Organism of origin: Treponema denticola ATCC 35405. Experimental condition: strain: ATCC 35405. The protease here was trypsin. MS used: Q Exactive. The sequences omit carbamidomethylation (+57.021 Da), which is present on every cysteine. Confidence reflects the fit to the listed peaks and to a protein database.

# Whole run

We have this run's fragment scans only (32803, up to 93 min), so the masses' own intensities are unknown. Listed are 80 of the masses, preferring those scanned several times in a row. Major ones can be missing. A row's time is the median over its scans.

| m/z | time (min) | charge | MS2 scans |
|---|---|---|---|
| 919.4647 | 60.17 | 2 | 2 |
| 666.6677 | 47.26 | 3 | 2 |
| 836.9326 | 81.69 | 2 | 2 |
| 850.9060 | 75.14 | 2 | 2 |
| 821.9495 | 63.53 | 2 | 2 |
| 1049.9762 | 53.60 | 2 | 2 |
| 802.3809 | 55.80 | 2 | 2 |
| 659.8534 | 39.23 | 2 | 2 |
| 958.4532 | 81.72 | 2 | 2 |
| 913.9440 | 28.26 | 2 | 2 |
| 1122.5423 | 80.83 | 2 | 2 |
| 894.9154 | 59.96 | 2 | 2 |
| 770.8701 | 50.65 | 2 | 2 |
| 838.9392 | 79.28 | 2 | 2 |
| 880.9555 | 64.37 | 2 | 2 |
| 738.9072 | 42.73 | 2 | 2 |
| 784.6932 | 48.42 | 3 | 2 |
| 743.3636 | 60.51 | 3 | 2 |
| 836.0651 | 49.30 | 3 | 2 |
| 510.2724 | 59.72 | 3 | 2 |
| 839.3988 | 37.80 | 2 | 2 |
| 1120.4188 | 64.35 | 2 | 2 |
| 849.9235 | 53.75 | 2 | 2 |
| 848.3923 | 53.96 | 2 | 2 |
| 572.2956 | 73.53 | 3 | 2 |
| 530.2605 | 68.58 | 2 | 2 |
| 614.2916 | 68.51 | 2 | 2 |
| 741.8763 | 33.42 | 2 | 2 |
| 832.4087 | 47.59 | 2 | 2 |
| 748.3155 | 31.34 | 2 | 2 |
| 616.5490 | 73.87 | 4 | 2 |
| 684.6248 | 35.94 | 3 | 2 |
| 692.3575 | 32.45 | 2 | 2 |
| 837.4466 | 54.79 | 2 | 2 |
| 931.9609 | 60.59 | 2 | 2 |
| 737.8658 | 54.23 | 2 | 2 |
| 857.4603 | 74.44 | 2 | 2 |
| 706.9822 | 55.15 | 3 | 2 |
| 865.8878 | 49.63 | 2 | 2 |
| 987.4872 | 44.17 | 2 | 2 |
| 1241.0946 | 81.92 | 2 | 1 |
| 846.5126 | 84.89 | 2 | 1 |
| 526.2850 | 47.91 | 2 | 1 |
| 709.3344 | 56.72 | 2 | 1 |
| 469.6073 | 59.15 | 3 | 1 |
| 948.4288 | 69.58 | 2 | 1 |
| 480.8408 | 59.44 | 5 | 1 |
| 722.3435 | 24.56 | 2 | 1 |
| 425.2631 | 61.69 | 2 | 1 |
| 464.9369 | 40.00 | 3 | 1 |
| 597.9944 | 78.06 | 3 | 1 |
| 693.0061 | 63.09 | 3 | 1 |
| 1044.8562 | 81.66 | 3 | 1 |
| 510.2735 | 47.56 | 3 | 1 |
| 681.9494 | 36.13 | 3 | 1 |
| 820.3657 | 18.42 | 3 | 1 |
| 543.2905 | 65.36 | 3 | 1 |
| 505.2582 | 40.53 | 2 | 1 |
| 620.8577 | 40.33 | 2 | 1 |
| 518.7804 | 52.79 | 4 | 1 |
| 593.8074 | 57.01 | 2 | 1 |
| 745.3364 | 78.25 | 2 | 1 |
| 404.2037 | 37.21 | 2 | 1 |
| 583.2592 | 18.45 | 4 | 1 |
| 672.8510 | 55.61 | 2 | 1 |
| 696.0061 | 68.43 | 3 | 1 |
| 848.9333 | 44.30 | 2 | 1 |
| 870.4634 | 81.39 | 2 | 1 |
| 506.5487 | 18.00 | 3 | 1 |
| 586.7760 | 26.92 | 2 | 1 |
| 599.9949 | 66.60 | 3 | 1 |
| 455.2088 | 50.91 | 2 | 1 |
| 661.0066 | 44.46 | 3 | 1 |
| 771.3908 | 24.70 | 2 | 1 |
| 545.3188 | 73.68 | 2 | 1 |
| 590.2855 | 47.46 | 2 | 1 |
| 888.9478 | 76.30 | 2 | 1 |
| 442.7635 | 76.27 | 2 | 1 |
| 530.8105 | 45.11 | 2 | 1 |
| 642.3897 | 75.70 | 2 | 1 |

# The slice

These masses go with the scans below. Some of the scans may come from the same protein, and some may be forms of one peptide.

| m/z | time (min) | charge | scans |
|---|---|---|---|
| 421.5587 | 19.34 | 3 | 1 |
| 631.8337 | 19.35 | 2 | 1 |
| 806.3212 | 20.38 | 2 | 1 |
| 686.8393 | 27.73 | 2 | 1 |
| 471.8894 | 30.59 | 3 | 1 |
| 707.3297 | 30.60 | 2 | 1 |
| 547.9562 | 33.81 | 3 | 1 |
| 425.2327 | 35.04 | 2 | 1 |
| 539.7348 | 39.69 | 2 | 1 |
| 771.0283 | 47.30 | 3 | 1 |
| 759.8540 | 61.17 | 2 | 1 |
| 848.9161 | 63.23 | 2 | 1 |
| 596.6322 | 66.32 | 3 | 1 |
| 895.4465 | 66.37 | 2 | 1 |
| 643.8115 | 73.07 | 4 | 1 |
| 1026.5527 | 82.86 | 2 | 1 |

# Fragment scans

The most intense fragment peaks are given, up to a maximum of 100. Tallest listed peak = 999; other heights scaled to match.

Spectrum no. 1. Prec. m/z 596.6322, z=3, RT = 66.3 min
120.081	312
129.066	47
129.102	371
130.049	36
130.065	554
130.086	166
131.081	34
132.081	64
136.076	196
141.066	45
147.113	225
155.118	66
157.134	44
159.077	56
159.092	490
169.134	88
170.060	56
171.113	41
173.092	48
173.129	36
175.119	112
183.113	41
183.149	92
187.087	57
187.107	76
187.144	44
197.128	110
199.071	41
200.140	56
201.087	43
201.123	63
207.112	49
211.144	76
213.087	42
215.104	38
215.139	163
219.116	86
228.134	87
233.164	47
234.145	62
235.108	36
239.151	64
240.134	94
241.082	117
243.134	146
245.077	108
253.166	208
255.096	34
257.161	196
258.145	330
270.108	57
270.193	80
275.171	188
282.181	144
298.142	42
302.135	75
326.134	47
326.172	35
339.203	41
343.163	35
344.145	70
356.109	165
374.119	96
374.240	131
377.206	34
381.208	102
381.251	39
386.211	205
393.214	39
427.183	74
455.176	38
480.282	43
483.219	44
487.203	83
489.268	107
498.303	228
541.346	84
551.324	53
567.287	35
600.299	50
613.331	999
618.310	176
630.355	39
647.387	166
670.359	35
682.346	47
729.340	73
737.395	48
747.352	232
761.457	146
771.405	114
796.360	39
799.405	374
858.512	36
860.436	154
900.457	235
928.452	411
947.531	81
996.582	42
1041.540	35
Top hit: IRIDDWELEEDVQK 0.99
Protein: Trans-2-enoyl-CoA reductase [NADH] (fabV, Q73Q47)
Annotated peaks: 613.331 is b5, 159.092 is Imm-W, 928.452 is b7, 799.405 is b6, 129.102 is y1-H2O, 258.145 is y2-NH3, 900.457 is a7, 747.352 is y6, 498.303 is b4, 147.113 is y1, 253.166 is b2-NH3, 257.161 is y2-H2O, 275.171 is y2, 618.310 is y5, 130.086 is y1-NH3, 356.109 is internal EED-H2O, 215.139 is internal EL-CO, 860.436 is y7, 243.134 is internal EL, 374.240 is y3, 245.077 is internal ED, 489.268 is y4, 374.119 is internal EED, 228.134 is internal VQ, 487.203 is internal LEED, 270.193 is b2, 187.107 is internal DV-CO, 729.340 is y6-H2O, 344.145 is internal IDD, 200.140 is internal VQ-CO, 600.299 is y5-H2O, 215.104 is internal DV, 343.163 is internal DVQ, 1041.540 is b8

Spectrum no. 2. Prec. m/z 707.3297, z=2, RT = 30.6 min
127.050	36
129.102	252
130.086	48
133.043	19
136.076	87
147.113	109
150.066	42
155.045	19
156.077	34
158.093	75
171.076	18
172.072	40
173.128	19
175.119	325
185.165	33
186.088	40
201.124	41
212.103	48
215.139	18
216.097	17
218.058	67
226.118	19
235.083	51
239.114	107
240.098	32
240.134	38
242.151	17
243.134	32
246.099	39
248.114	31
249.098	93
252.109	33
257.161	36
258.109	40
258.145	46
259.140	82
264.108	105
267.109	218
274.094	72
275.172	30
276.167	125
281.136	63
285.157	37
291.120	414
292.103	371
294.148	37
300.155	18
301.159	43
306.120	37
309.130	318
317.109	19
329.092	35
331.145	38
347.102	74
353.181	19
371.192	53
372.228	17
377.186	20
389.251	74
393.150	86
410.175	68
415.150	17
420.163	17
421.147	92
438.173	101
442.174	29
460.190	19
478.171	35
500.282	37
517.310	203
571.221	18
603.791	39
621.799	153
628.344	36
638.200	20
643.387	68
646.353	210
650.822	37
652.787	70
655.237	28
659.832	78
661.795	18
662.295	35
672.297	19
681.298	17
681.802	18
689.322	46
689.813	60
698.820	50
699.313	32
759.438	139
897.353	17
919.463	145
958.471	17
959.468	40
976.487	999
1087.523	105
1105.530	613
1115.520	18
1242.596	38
Top hit: GNHEGCIEQITR 0.99
Protein: Trans-2-enoyl-CoA reductase [NADH] (fabV, Q73Q47)
Annotated peaks: 976.487 is y8, 1105.530 is y9, 291.120 is b3-H2O, 292.103 is b3-NH3, 175.119 is y1, 309.130 is b3, 267.109 is internal HE, 646.353 is y5, 517.310 is y4, 621.799 is y10^2, 919.463 is y7, 759.438 is y6, 276.167 is y2, 239.114 is internal HE-CO, 1087.523 is y9-H2O, 438.173 is b4, 249.098 is internal HE-H2O, 421.147 is b4-NH3, 259.140 is y2-NH3, 158.093 is y1-NH3, 347.102 is internal EGC, 389.251 is y3, 410.175 is a4, 218.058 is internal GC, 281.136 is a3, 371.192 is internal IEQ, 698.820 is precursor-NH3^2, 172.072 is b2, 258.109 is internal EQ, 959.468 is y8-NH3, 1242.596 is y10, 331.145 is internal GCI, 500.282 is y4-NH3, 628.344 is y5-H2O, 329.092 is internal EGC-H2O, 478.171 is b5-NH3, 252.109 is internal NH, 240.098 is internal EQ-H2O, 243.134 is internal IE, 638.200 is b6-NH3, 460.190 is internal EGCI, 133.043 is Imm-C(cam), 155.045 is b2-NH3, 353.181 is internal IEQ-H2O, 215.139 is internal IT, 242.151 is internal QI, 958.471 is y8-H2O, 897.353 is b8, 420.163 is b4-H2O, 372.228 is y3-NH3

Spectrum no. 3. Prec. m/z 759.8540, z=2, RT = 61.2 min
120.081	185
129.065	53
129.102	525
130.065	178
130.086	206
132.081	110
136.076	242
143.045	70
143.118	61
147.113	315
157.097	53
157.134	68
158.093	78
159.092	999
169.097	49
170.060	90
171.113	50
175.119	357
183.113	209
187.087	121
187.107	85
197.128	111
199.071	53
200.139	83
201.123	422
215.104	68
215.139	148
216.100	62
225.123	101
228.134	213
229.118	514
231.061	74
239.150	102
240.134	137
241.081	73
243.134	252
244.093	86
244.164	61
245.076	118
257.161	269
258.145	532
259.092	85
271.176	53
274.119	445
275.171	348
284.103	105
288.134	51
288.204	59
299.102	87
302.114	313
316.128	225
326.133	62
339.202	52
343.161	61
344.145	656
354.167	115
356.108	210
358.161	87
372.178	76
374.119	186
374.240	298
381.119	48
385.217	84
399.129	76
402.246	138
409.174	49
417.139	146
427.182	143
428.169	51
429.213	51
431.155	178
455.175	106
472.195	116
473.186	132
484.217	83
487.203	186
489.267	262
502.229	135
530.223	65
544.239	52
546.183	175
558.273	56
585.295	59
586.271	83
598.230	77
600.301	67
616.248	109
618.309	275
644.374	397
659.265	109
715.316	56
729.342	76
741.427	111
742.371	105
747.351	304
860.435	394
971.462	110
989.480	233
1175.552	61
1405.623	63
Compared with scan 1, the neutral mass is about 269.18 Da lighter. Recurring here: scan 1's y1, y2, y3, y4, y5, y6 and y7. Moved by the same mass: that scan's b4 to 229.118 (b2 here), b5 to 344.145 (b3 here), b6 to 530.223 (b4 here), b7 to 659.265 (b5 here).
Top hit: IDDWELEEDVQK 0.99
Protein: Trans-2-enoyl-CoA reductase [NADH] (fabV, Q73Q47)
Annotated peaks: 159.092 is Imm-W, 344.145 is b3, 258.145 is y2-NH3, 129.102 is y1-H2O, 229.118 is b2, 201.123 is a2, 860.435 is y7, 275.171 is y2, 147.113 is y1, 747.351 is y6, 374.240 is y3, 618.309 is y5, 257.161 is y2-H2O, 489.267 is y4, 989.480 is y8, 356.108 is internal EED-H2O, 130.086 is y1-NH3, 374.119 is internal EED, 487.203 is internal LEED, 431.155 is internal DWE, 546.183 is internal DDWE, 417.139 is internal DDW, 502.229 is a4, 473.186 is internal EEDV, 354.167 is internal ELE-H2O, 971.462 is y8-H2O, 659.265 is b5, 372.178 is internal ELE, 729.342 is y6-H2O, 600.301 is y5-H2O, 530.223 is b4, 1405.623 is y11, 326.133 is b3-H2O, 343.161 is internal DVQ, 1175.552 is y9, 544.239 is internal DWEL, 429.213 is internal WEL

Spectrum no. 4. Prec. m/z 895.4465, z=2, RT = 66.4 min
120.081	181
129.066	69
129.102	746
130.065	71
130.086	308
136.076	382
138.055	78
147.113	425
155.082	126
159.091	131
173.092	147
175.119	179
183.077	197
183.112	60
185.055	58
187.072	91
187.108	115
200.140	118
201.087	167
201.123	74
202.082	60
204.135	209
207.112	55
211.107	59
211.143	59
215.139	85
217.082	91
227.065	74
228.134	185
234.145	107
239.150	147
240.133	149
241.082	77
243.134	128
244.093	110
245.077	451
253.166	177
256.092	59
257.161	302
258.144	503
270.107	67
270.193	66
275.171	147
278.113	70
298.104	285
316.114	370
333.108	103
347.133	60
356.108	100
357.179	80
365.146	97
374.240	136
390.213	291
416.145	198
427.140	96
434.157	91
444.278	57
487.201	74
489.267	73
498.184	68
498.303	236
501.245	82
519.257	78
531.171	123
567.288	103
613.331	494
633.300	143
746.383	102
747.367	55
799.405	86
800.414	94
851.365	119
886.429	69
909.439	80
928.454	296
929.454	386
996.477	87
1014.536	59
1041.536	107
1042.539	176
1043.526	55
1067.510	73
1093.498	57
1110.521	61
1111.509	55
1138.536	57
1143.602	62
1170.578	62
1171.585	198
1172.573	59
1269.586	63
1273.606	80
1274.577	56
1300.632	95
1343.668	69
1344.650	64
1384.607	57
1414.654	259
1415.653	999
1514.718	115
Top hit: IRIDDWELEEDVQK picked at isotope +2 0.99
Protein: Trans-2-enoyl-CoA reductase [NADH] (fabV, Q73Q47)
Annotated peaks: 1415.653 is b11+i, 129.102 is y1-H2O, 258.144 is y2-NH3, 613.331 is b5, 147.113 is y1, 929.454 is b7+i, 130.086 is y1-NH3, 257.161 is y2-H2O, 928.454 is b7, 1414.654 is b11, 498.303 is b4, 1171.585 is b9+i, 253.166 is b2-NH3, 1042.539 is b8+i, 275.171 is y2, 374.240 is y3, 159.091 is Imm-W, 1041.536 is b8, 800.414 is b6+i, 799.405 is b6, 487.201 is internal LEED, 489.267 is y4, 270.193 is b2, 1170.578 is b9

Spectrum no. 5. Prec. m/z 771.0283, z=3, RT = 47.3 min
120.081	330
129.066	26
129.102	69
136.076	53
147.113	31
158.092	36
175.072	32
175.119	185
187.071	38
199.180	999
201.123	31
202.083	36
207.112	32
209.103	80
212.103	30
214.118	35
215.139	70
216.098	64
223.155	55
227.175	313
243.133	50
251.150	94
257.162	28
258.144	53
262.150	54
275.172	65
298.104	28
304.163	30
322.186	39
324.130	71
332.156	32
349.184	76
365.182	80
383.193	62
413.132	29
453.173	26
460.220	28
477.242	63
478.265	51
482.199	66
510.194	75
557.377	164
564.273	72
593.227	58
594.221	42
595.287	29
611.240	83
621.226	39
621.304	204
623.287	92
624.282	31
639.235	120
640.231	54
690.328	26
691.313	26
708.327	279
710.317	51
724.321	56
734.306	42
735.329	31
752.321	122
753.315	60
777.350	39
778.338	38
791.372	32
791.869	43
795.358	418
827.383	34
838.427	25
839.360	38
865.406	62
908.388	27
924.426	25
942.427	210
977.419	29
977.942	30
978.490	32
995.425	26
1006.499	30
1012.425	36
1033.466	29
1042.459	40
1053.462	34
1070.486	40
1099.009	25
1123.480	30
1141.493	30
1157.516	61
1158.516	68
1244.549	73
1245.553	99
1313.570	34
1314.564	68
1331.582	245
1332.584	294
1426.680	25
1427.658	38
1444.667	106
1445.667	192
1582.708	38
Top hit: unassigned

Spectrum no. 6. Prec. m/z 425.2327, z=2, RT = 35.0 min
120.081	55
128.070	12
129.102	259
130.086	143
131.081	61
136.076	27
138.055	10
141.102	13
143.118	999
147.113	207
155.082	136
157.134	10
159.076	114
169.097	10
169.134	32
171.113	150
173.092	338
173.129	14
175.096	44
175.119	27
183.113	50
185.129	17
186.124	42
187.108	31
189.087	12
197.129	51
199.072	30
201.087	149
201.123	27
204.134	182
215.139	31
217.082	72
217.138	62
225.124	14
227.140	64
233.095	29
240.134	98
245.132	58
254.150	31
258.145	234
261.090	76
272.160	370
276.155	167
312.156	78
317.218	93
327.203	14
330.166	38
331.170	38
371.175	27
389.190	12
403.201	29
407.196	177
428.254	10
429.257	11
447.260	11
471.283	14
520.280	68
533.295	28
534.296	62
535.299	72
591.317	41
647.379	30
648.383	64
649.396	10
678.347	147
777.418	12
Top hit: AVSALMEK picked at isotope +1 0.99
Protein: Trans-2-enoyl-CoA reductase [NADH] (fabV, Q73Q47)
Annotated peaks: 143.118 is a2, 272.160 is internal SAL, 129.102 is y1-H2O, 258.145 is b3, 147.113 is y1, 407.196 is y3, 276.155 is y2, 171.113 is b2, 678.347 is y6, 130.086 is y1-NH3, 159.076 is internal SA, 240.134 is b3-H2O, 261.090 is internal ME, 520.280 is y4, 217.138 is internal LM-CO, 131.081 is internal SA-CO, 245.132 is internal LM, 591.317 is y5, 187.108 is internal VS, 254.150 is internal SAL-H2O, 403.201 is internal SALM, 233.095 is internal ME-CO, 185.129 is internal AL, 777.418 is y7, 169.097 is internal VS-H2O, 157.134 is internal AL-CO

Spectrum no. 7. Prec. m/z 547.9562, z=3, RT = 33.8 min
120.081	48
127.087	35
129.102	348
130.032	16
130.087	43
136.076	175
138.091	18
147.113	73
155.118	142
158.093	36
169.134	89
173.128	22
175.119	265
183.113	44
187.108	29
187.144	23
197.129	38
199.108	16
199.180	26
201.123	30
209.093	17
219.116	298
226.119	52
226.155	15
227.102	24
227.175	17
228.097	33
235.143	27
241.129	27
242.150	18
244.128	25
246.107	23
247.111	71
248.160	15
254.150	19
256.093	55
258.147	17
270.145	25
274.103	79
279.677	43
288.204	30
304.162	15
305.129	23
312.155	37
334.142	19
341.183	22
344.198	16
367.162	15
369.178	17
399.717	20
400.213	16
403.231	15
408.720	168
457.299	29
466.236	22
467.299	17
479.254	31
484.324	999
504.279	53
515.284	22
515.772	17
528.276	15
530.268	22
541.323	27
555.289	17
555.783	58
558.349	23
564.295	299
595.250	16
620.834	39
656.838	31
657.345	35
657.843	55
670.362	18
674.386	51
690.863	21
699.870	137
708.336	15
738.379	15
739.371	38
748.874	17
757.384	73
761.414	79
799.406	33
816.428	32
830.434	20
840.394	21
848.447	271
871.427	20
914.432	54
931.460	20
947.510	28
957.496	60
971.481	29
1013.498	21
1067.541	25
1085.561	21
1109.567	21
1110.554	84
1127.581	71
Top hit: KDGTIPVDEENRIR 0.99
Protein: Trans-2-enoyl-CoA reductase [NADH] (fabV, Q73Q47)
Annotated peaks: 564.295 is y9^2, 175.119 is y1, 408.720 is y6^2, 699.870 is y12^2, 1110.554 is y9-NH3, 274.103 is internal DGT, 757.384 is y13^2, 1127.581 is y9, 555.783 is y9-NH3^2, 256.093 is internal DGT-H2O, 914.432 is y7-NH3, 226.119 is b2-H2O, 279.677 is y4^2, 620.834 is y10^2, 312.155 is internal PVD, 158.093 is y1-NH3, 799.406 is y6-NH3, 816.428 is y6, 288.204 is y2, 541.323 is y4-NH3, 244.128 is b2, 227.102 is b2-NH3, 558.349 is y4, 466.236 is y7^2, 515.284 is b5, 690.863 is y12-H2O^2, 1109.567 is y9-H2O, 1013.498 is y8-NH3, 399.717 is y6-H2O^2, 931.460 is y7, 670.362 is y5-NH3, 748.874 is y13-NH3^2, 515.772 is y8^2, 258.147 is b5^2, 555.289 is y9-H2O^2, 344.198 is y5^2, 400.213 is y6-NH3^2

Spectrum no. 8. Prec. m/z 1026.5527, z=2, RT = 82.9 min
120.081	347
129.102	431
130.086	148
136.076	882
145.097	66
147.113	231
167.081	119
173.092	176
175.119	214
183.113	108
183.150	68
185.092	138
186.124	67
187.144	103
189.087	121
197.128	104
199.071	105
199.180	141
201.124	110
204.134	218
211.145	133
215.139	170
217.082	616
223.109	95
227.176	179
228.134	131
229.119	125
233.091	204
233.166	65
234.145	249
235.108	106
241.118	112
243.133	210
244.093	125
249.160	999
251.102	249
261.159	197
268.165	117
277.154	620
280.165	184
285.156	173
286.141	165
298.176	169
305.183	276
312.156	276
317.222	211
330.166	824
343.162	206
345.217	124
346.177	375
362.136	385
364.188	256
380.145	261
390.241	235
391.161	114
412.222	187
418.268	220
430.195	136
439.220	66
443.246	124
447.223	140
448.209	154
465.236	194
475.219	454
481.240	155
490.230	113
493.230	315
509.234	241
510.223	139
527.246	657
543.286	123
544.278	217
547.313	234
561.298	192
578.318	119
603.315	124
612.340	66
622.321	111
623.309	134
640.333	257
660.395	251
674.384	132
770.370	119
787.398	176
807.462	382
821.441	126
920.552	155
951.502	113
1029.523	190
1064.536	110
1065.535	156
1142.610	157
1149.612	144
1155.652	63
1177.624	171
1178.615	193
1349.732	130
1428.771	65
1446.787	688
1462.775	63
Top hit: LYSELPSLNDIFLELTGK 0.99
Protein: ABC transporter, ATP-binding protein (TDE_0694, Q73PV2)
Annotated peaks: 249.160 is a2, 136.076 is Imm-Y, 330.166 is internal SEL, 1446.787 is y13, 527.246 is internal PSLND, 277.154 is b2, 475.219 is b4-H2O, 129.102 is y1-H2O, 362.136 is internal YSE-H2O, 807.462 is y7, 346.177 is b3-H2O, 120.081 is Imm-F, 493.230 is b4, 305.183 is y3, 312.156 is internal SEL-H2O, 380.145 is internal YSE, 640.333 is internal PSLNDI, 364.188 is b3, 660.395 is y6, 547.313 is y5, 147.113 is y1, 418.268 is y4, 204.134 is y2, 343.162 is internal LND, 465.236 is a4, 412.222 is internal PSLN, 280.165 is internal LPS-H2O, 298.176 is internal LPS, 920.552 is y8, 130.086 is y1-NH3, 1149.612 is y10, 430.195 is internal SLND, 1349.732 is y12, 490.230 is internal NDIF, 186.124 is y2-H2O, 1428.771 is y13-H2O

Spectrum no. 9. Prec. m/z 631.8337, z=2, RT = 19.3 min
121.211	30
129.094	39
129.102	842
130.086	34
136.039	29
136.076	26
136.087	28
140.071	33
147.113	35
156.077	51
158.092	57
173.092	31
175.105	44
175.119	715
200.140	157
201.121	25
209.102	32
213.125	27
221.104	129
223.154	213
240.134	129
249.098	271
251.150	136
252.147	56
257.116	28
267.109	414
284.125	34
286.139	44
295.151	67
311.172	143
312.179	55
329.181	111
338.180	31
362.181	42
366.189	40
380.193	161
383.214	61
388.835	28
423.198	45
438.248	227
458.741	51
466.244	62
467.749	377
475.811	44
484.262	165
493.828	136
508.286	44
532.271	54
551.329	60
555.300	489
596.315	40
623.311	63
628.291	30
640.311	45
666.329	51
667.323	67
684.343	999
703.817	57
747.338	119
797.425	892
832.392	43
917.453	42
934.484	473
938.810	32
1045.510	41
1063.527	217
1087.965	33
Top hit: AKEHLEATAHR 0.99
Protein: Trans-2-enoyl-CoA reductase [NADH] (fabV, Q73Q47)
Annotated peaks: 684.343 is y6, 797.425 is y7, 175.119 is y1, 555.300 is y5, 934.484 is y8, 267.109 is internal EH, 467.749 is y8^2, 249.098 is internal EH-H2O, 438.248 is a4, 1063.527 is y9, 223.154 is internal HL-CO, 484.262 is y4, 380.193 is internal EHL, 200.140 is b2, 311.172 is b3-H2O, 251.150 is internal HL, 329.181 is b3, 667.323 is y6-NH3, 295.151 is y2-NH3, 466.244 is b4, 383.214 is y3, 158.092 is y1-NH3, 312.179 is y2, 532.271 is y9^2, 666.329 is y6-H2O, 458.741 is y8-H2O^2, 508.286 is internal KEHL, 917.453 is y8-NH3, 362.181 is internal EHL-H2O, 1045.510 is y9-H2O, 366.189 is y3-NH3, 596.315 is y10^2, 209.102 is internal AH, 173.092 is internal AT

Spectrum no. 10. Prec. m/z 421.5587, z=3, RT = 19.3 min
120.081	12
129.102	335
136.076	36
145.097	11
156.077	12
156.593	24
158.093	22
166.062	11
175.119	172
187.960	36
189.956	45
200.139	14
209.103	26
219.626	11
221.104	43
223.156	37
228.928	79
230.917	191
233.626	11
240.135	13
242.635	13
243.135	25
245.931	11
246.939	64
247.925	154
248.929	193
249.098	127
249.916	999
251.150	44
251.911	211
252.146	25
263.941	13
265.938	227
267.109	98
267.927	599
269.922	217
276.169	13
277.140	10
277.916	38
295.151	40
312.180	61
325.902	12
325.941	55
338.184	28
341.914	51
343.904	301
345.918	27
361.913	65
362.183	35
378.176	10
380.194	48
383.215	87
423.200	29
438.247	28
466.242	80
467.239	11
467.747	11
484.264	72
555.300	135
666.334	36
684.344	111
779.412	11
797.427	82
Same neutral mass as scan 9, at another charge and at about the same time. Shared peaks include that scan's y1, y2, y3, y4, y5, y6, y7 and y8^2.
Top hit: AKEHLEATAHR 0.99
Protein: Trans-2-enoyl-CoA reductase [NADH] (fabV, Q73Q47)
Annotated peaks: 175.119 is y1, 555.300 is y5, 684.344 is y6, 383.215 is y3, 797.427 is y7, 466.242 is b4, 484.264 is y4, 312.180 is y2, 295.151 is y2-NH3, 666.334 is y6-H2O, 438.247 is a4, 156.593 is y2^2, 158.093 is y1-NH3, 200.139 is b2, 242.635 is y4^2, 467.747 is y8^2, 467.239 is y4-NH3, 779.412 is b7, 233.626 is b4^2

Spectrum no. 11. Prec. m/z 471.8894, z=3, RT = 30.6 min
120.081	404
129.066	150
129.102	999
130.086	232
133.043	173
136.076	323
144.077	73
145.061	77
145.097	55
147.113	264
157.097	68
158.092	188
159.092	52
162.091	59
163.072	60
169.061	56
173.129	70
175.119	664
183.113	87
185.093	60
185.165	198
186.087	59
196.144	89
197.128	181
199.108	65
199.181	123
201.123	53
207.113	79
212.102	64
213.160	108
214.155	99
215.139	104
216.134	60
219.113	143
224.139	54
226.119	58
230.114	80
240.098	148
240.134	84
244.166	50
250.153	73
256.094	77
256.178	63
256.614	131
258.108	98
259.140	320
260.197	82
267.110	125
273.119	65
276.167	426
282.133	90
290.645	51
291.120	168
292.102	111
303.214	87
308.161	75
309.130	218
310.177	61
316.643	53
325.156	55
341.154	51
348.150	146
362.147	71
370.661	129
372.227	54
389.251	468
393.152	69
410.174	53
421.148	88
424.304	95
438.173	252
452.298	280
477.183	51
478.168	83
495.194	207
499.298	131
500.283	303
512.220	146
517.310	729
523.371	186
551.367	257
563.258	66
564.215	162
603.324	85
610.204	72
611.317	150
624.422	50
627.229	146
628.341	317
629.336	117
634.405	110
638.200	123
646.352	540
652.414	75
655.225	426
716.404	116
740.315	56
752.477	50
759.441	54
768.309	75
Same neutral mass as scan 2, at another charge and at about the same time. The peaks in common include scan 2's b3, b4, y1, y2, y3, y4, y5 and y6.
Top hit: GNHEGCIEQITR 0.99
Protein: Trans-2-enoyl-CoA reductase [NADH] (fabV, Q73Q47)
Annotated peaks: 517.310 is y4, 175.119 is y1, 646.352 is y5, 389.251 is y3, 276.167 is y2, 655.225 is b6, 259.140 is y2-NH3, 628.341 is y5-H2O, 500.283 is y4-NH3, 438.173 is b4, 309.130 is b3, 495.194 is b5, 158.092 is y1-NH3, 197.128 is internal IT-H2O, 133.043 is Imm-C(cam), 291.120 is b3-H2O, 240.098 is internal EQ-H2O, 627.229 is a6, 499.298 is y4-H2O, 267.110 is internal HE, 638.200 is b6-NH3, 292.102 is b3-NH3, 215.139 is internal IT, 258.108 is internal EQ, 421.148 is b4-NH3, 478.168 is b5-NH3, 230.114 is internal EQ-CO, 768.309 is b7, 144.077 is a2, 250.153 is y4-H2O^2, 740.315 is a7, 759.441 is y6, 372.227 is y3-NH3, 477.183 is b5-H2O

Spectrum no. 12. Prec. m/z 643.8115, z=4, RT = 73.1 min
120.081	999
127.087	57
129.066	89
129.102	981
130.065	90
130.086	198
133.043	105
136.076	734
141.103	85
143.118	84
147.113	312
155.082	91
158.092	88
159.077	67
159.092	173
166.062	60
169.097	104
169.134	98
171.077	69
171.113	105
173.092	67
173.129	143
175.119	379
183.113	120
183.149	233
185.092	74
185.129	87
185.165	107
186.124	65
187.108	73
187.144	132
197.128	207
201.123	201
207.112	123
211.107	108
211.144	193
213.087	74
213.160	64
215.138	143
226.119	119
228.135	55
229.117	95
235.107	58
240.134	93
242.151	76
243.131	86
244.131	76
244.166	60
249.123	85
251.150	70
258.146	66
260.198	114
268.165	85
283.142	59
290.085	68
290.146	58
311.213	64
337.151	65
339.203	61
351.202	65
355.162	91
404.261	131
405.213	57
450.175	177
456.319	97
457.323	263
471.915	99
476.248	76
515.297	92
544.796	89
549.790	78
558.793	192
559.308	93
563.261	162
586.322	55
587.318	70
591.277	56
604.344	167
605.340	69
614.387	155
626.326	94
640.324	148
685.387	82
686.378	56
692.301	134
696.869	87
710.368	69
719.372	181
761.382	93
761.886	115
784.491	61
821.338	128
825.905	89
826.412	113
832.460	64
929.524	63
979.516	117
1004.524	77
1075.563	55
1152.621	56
Top hit: RGSTIVYTTHYLEEVEELCDR picked at isotope +2 0.99
Protein: ABC transporter, ATP-binding protein (TDE_0694, Q73PV2)
Annotated peaks: 136.076 is Imm-Y, 175.119 is y1, 558.793 is b10^2, 450.175 is y3, 563.261 is y4, 640.324 is b11^2, 692.301 is y5, 821.338 is y6, 979.516 is b9, 761.886 is b13^2+i, 826.412 is b14^2+i, 133.043 is Imm-C(cam), 761.382 is b13^2, 515.297 is b5, 825.905 is b14^2, 158.092 is y1-NH3, 696.869 is b12^2, 549.790 is b10-H2O^2, 258.146 is b5^2, 290.146 is y2

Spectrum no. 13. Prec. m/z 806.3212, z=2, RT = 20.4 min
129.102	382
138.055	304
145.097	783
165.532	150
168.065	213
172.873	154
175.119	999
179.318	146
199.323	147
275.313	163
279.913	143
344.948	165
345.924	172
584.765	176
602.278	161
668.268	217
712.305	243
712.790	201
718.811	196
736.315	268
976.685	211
Top hit: no confident match

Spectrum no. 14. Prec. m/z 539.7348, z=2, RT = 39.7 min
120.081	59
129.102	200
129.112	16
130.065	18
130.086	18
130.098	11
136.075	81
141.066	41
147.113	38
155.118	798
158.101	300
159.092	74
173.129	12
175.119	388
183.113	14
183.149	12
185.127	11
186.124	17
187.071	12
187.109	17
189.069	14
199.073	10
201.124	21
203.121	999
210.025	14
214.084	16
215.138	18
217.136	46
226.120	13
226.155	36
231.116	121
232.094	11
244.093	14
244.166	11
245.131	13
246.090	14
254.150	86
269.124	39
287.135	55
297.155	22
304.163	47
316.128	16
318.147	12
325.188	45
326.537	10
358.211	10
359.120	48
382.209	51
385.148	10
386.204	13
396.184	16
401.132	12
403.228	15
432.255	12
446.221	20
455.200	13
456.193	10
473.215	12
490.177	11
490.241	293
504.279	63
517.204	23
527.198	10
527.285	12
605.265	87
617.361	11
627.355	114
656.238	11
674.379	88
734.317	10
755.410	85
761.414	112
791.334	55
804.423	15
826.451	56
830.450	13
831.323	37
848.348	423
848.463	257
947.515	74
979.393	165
Top hit: VMGGEDWER 0.99
Protein: Trans-2-enoyl-CoA reductase [NADH] (fabV, Q73Q47)
Annotated peaks: 203.121 is a2, 848.348 is y7, 175.119 is y1, 490.241 is y3, 979.393 is y8, 231.116 is b2, 605.265 is y4, 159.092 is Imm-W, 791.334 is y6, 287.135 is y2-NH3, 359.120 is internal GGED, 304.163 is y2, 831.323 is y7-NH3, 316.128 is internal WE, 246.090 is internal MGG, 244.093 is internal GGE, 189.069 is internal MG, 473.215 is y3-NH3, 187.071 is internal GE, 734.317 is y5, 456.193 is b5-H2O
Another precursor seems to contribute: MVSSGLTVER [z=2] - 318.147 is b3, 403.228 is y3, 504.279 is y4, 617.361 is y5, 674.379 is y6, 761.414 is y7, 947.515 is y9

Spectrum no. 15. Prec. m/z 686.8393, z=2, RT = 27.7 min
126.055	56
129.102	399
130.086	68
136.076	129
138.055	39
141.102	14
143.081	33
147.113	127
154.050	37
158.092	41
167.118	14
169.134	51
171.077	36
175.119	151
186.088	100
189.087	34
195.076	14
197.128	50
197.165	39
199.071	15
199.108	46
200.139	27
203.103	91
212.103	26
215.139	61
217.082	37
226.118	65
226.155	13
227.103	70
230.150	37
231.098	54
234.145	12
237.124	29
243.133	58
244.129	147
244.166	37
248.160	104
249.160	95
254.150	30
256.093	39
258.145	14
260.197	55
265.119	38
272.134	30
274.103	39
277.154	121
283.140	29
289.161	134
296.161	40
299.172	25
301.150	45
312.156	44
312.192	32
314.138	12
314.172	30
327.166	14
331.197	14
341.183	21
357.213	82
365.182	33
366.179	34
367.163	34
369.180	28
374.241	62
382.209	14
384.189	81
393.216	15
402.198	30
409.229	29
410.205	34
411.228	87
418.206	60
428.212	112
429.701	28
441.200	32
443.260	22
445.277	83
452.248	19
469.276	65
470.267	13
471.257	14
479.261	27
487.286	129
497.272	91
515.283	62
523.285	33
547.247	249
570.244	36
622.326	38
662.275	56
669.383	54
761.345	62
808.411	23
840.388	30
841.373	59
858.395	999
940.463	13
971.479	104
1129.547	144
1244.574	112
Against scan 7, the neutral mass is about 269.18 Da lighter. Recurring here: that scan's b2, b5 and y1. Moved by the same mass, divided by the ion's charge: that scan's y4 to 289.161 (y2 here), y6 to 547.247 (y4 here), y7 to 662.275 (y5 here), y9 to 858.395 (y7 here), y9^2 to 429.701 (y7^2 here).
Top hit: KDGTIPVDEENR 0.99
Protein: Trans-2-enoyl-CoA reductase [NADH] (fabV, Q73Q47)
Annotated peaks: 858.395 is y7, 547.247 is y4, 175.119 is y1, 244.129 is b2, 1129.547 is y10, 289.161 is y2, 487.286 is a5, 1244.574 is y11, 971.479 is y8, 497.272 is b5-H2O, 384.189 is b4-H2O, 227.103 is b2-NH3, 226.118 is b2-H2O, 515.283 is b5, 761.345 is y6, 215.139 is internal TI, 418.206 is y3, 841.373 is y7-NH3, 662.275 is y5, 169.134 is internal PV-CO, 197.128 is internal PV, 301.150 is b3, 312.156 is internal PVD, 158.092 is y1-NH3, 256.093 is internal DGT-H2O, 274.103 is internal DGT, 570.244 is internal PVDEE, 312.192 is internal TIP, 441.200 is internal PVDE, 402.198 is b4, 840.388 is y7-H2O, 272.134 is y2-NH3, 283.140 is b3-H2O, 429.701 is y7^2

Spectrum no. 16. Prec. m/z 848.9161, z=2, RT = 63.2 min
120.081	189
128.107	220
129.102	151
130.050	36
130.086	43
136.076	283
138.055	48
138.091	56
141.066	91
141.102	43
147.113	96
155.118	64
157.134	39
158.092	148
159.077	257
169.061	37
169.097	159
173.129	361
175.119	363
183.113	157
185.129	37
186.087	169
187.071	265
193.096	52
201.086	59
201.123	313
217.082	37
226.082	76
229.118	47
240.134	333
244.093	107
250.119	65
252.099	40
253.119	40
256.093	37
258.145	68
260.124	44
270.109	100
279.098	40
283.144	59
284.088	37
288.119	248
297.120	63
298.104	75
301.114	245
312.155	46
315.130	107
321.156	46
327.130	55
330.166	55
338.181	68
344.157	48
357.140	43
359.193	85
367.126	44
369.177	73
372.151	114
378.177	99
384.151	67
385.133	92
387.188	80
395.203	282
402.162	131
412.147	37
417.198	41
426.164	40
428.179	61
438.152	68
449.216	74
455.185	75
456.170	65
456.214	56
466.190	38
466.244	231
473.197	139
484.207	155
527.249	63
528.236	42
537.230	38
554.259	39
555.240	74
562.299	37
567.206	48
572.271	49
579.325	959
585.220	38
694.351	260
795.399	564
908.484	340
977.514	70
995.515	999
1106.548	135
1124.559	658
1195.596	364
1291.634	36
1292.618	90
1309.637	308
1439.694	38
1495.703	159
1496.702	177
Top hit: VTGENAESLTDLAGYR picked at isotope +1 0.99
Protein: Trans-2-enoyl-CoA reductase [NADH] (fabV, Q73Q47)
Annotated peaks: 995.515 is y9, 579.325 is y5, 1124.559 is y10, 795.399 is y7, 1195.596 is y11, 175.119 is y1, 173.129 is a2, 908.484 is y8, 240.134 is b3-H2O, 201.123 is b2, 1309.637 is y12, 136.076 is Imm-Y, 395.203 is y3, 187.071 is internal GE, 694.351 is y6, 159.077 is internal TG, 288.119 is internal TGE, 301.114 is internal GEN, 466.244 is y4, 1496.702 is y14+i, 186.087 is internal NA, 1495.703 is y14, 183.113 is b2-H2O, 484.207 is b5-NH3, 158.092 is y1-NH3, 1106.548 is y10-H2O, 402.162 is internal TGEN, 372.151 is internal GENA, 315.130 is internal ENA, 244.093 is internal EN, 270.109 is internal TGE-H2O, 378.177 is y3-NH3, 141.066 is internal TG-H2O, 1292.618 is y12-NH3, 359.193 is a4, 387.188 is b4, 226.082 is internal EN-H2O, 449.216 is y4-NH3, 555.240 is b6-NH3, 369.177 is b4-H2O, 977.514 is y9-H2O, 258.145 is b3, 338.181 is y2, 297.120 is internal ENA-H2O, 201.086 is internal AE, 330.166 is internal ESL, 572.271 is b6, 229.118 is internal DL, 312.155 is internal ESL-H2O, 321.156 is y2-NH3, 417.198 is internal SLTD, 554.259 is b6-H2O, 157.134 is internal LA-CO, 169.061 is internal GE-H2O, 562.299 is y5-NH3, 217.082 is internal ES, 185.129 is internal LA, 1291.634 is y12-H2O

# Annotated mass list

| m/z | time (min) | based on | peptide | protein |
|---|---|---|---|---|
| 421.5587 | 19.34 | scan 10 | AKEHLEATAHR | fabV |
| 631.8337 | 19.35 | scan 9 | AKEHLEATAHR | fabV |
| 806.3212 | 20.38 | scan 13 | unknown | - |
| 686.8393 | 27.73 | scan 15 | KDGTIPVDEENR | fabV |
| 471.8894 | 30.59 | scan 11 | GNHEGCIEQITR | fabV |
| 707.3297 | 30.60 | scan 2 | GNHEGCIEQITR | fabV |
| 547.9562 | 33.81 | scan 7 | KDGTIPVDEENRIR | fabV |
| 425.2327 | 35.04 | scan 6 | AVSALMEK picked at isotope +1 | fabV |
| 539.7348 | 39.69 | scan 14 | VMGGEDWER | fabV |
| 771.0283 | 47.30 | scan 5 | unknown | - |
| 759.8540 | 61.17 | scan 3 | IDDWELEEDVQK | fabV |
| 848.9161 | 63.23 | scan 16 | VTGENAESLTDLAGYR picked at isotope +1 | fabV |
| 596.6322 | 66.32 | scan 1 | IRIDDWELEEDVQK | fabV |
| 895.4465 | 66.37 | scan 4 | IRIDDWELEEDVQK picked at isotope +2 | fabV |
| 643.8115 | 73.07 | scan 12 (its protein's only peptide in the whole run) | RGSTIVYTTHYLEEVEELCDR picked at isotope +2 | ABC transporter, ATP-binding protein (Q73PV2) (rests on one peptide) |
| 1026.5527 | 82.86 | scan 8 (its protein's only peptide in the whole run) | LYSELPSLNDIFLELTGK | ABC transporter, ATP-binding protein (Q73PV2) (rests on one peptide) |

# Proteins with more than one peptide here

- Scans 1, 2, 3, 4, 6, 7, 9, 10, 11, 14, 15 and 16: 9 peptides of Trans-2-enoyl-CoA reductase [NADH] (fabV, Q73Q47). These scans cover residues 200-208, 248-258, 302-313 and 322-371 of its 397 residues.
- Scans 8 and 12: 2 peptides of ABC transporter, ATP-binding protein (TDE_0694, Q73PV2). These scans cover residues 182-202 and 289-306 of its 310 residues.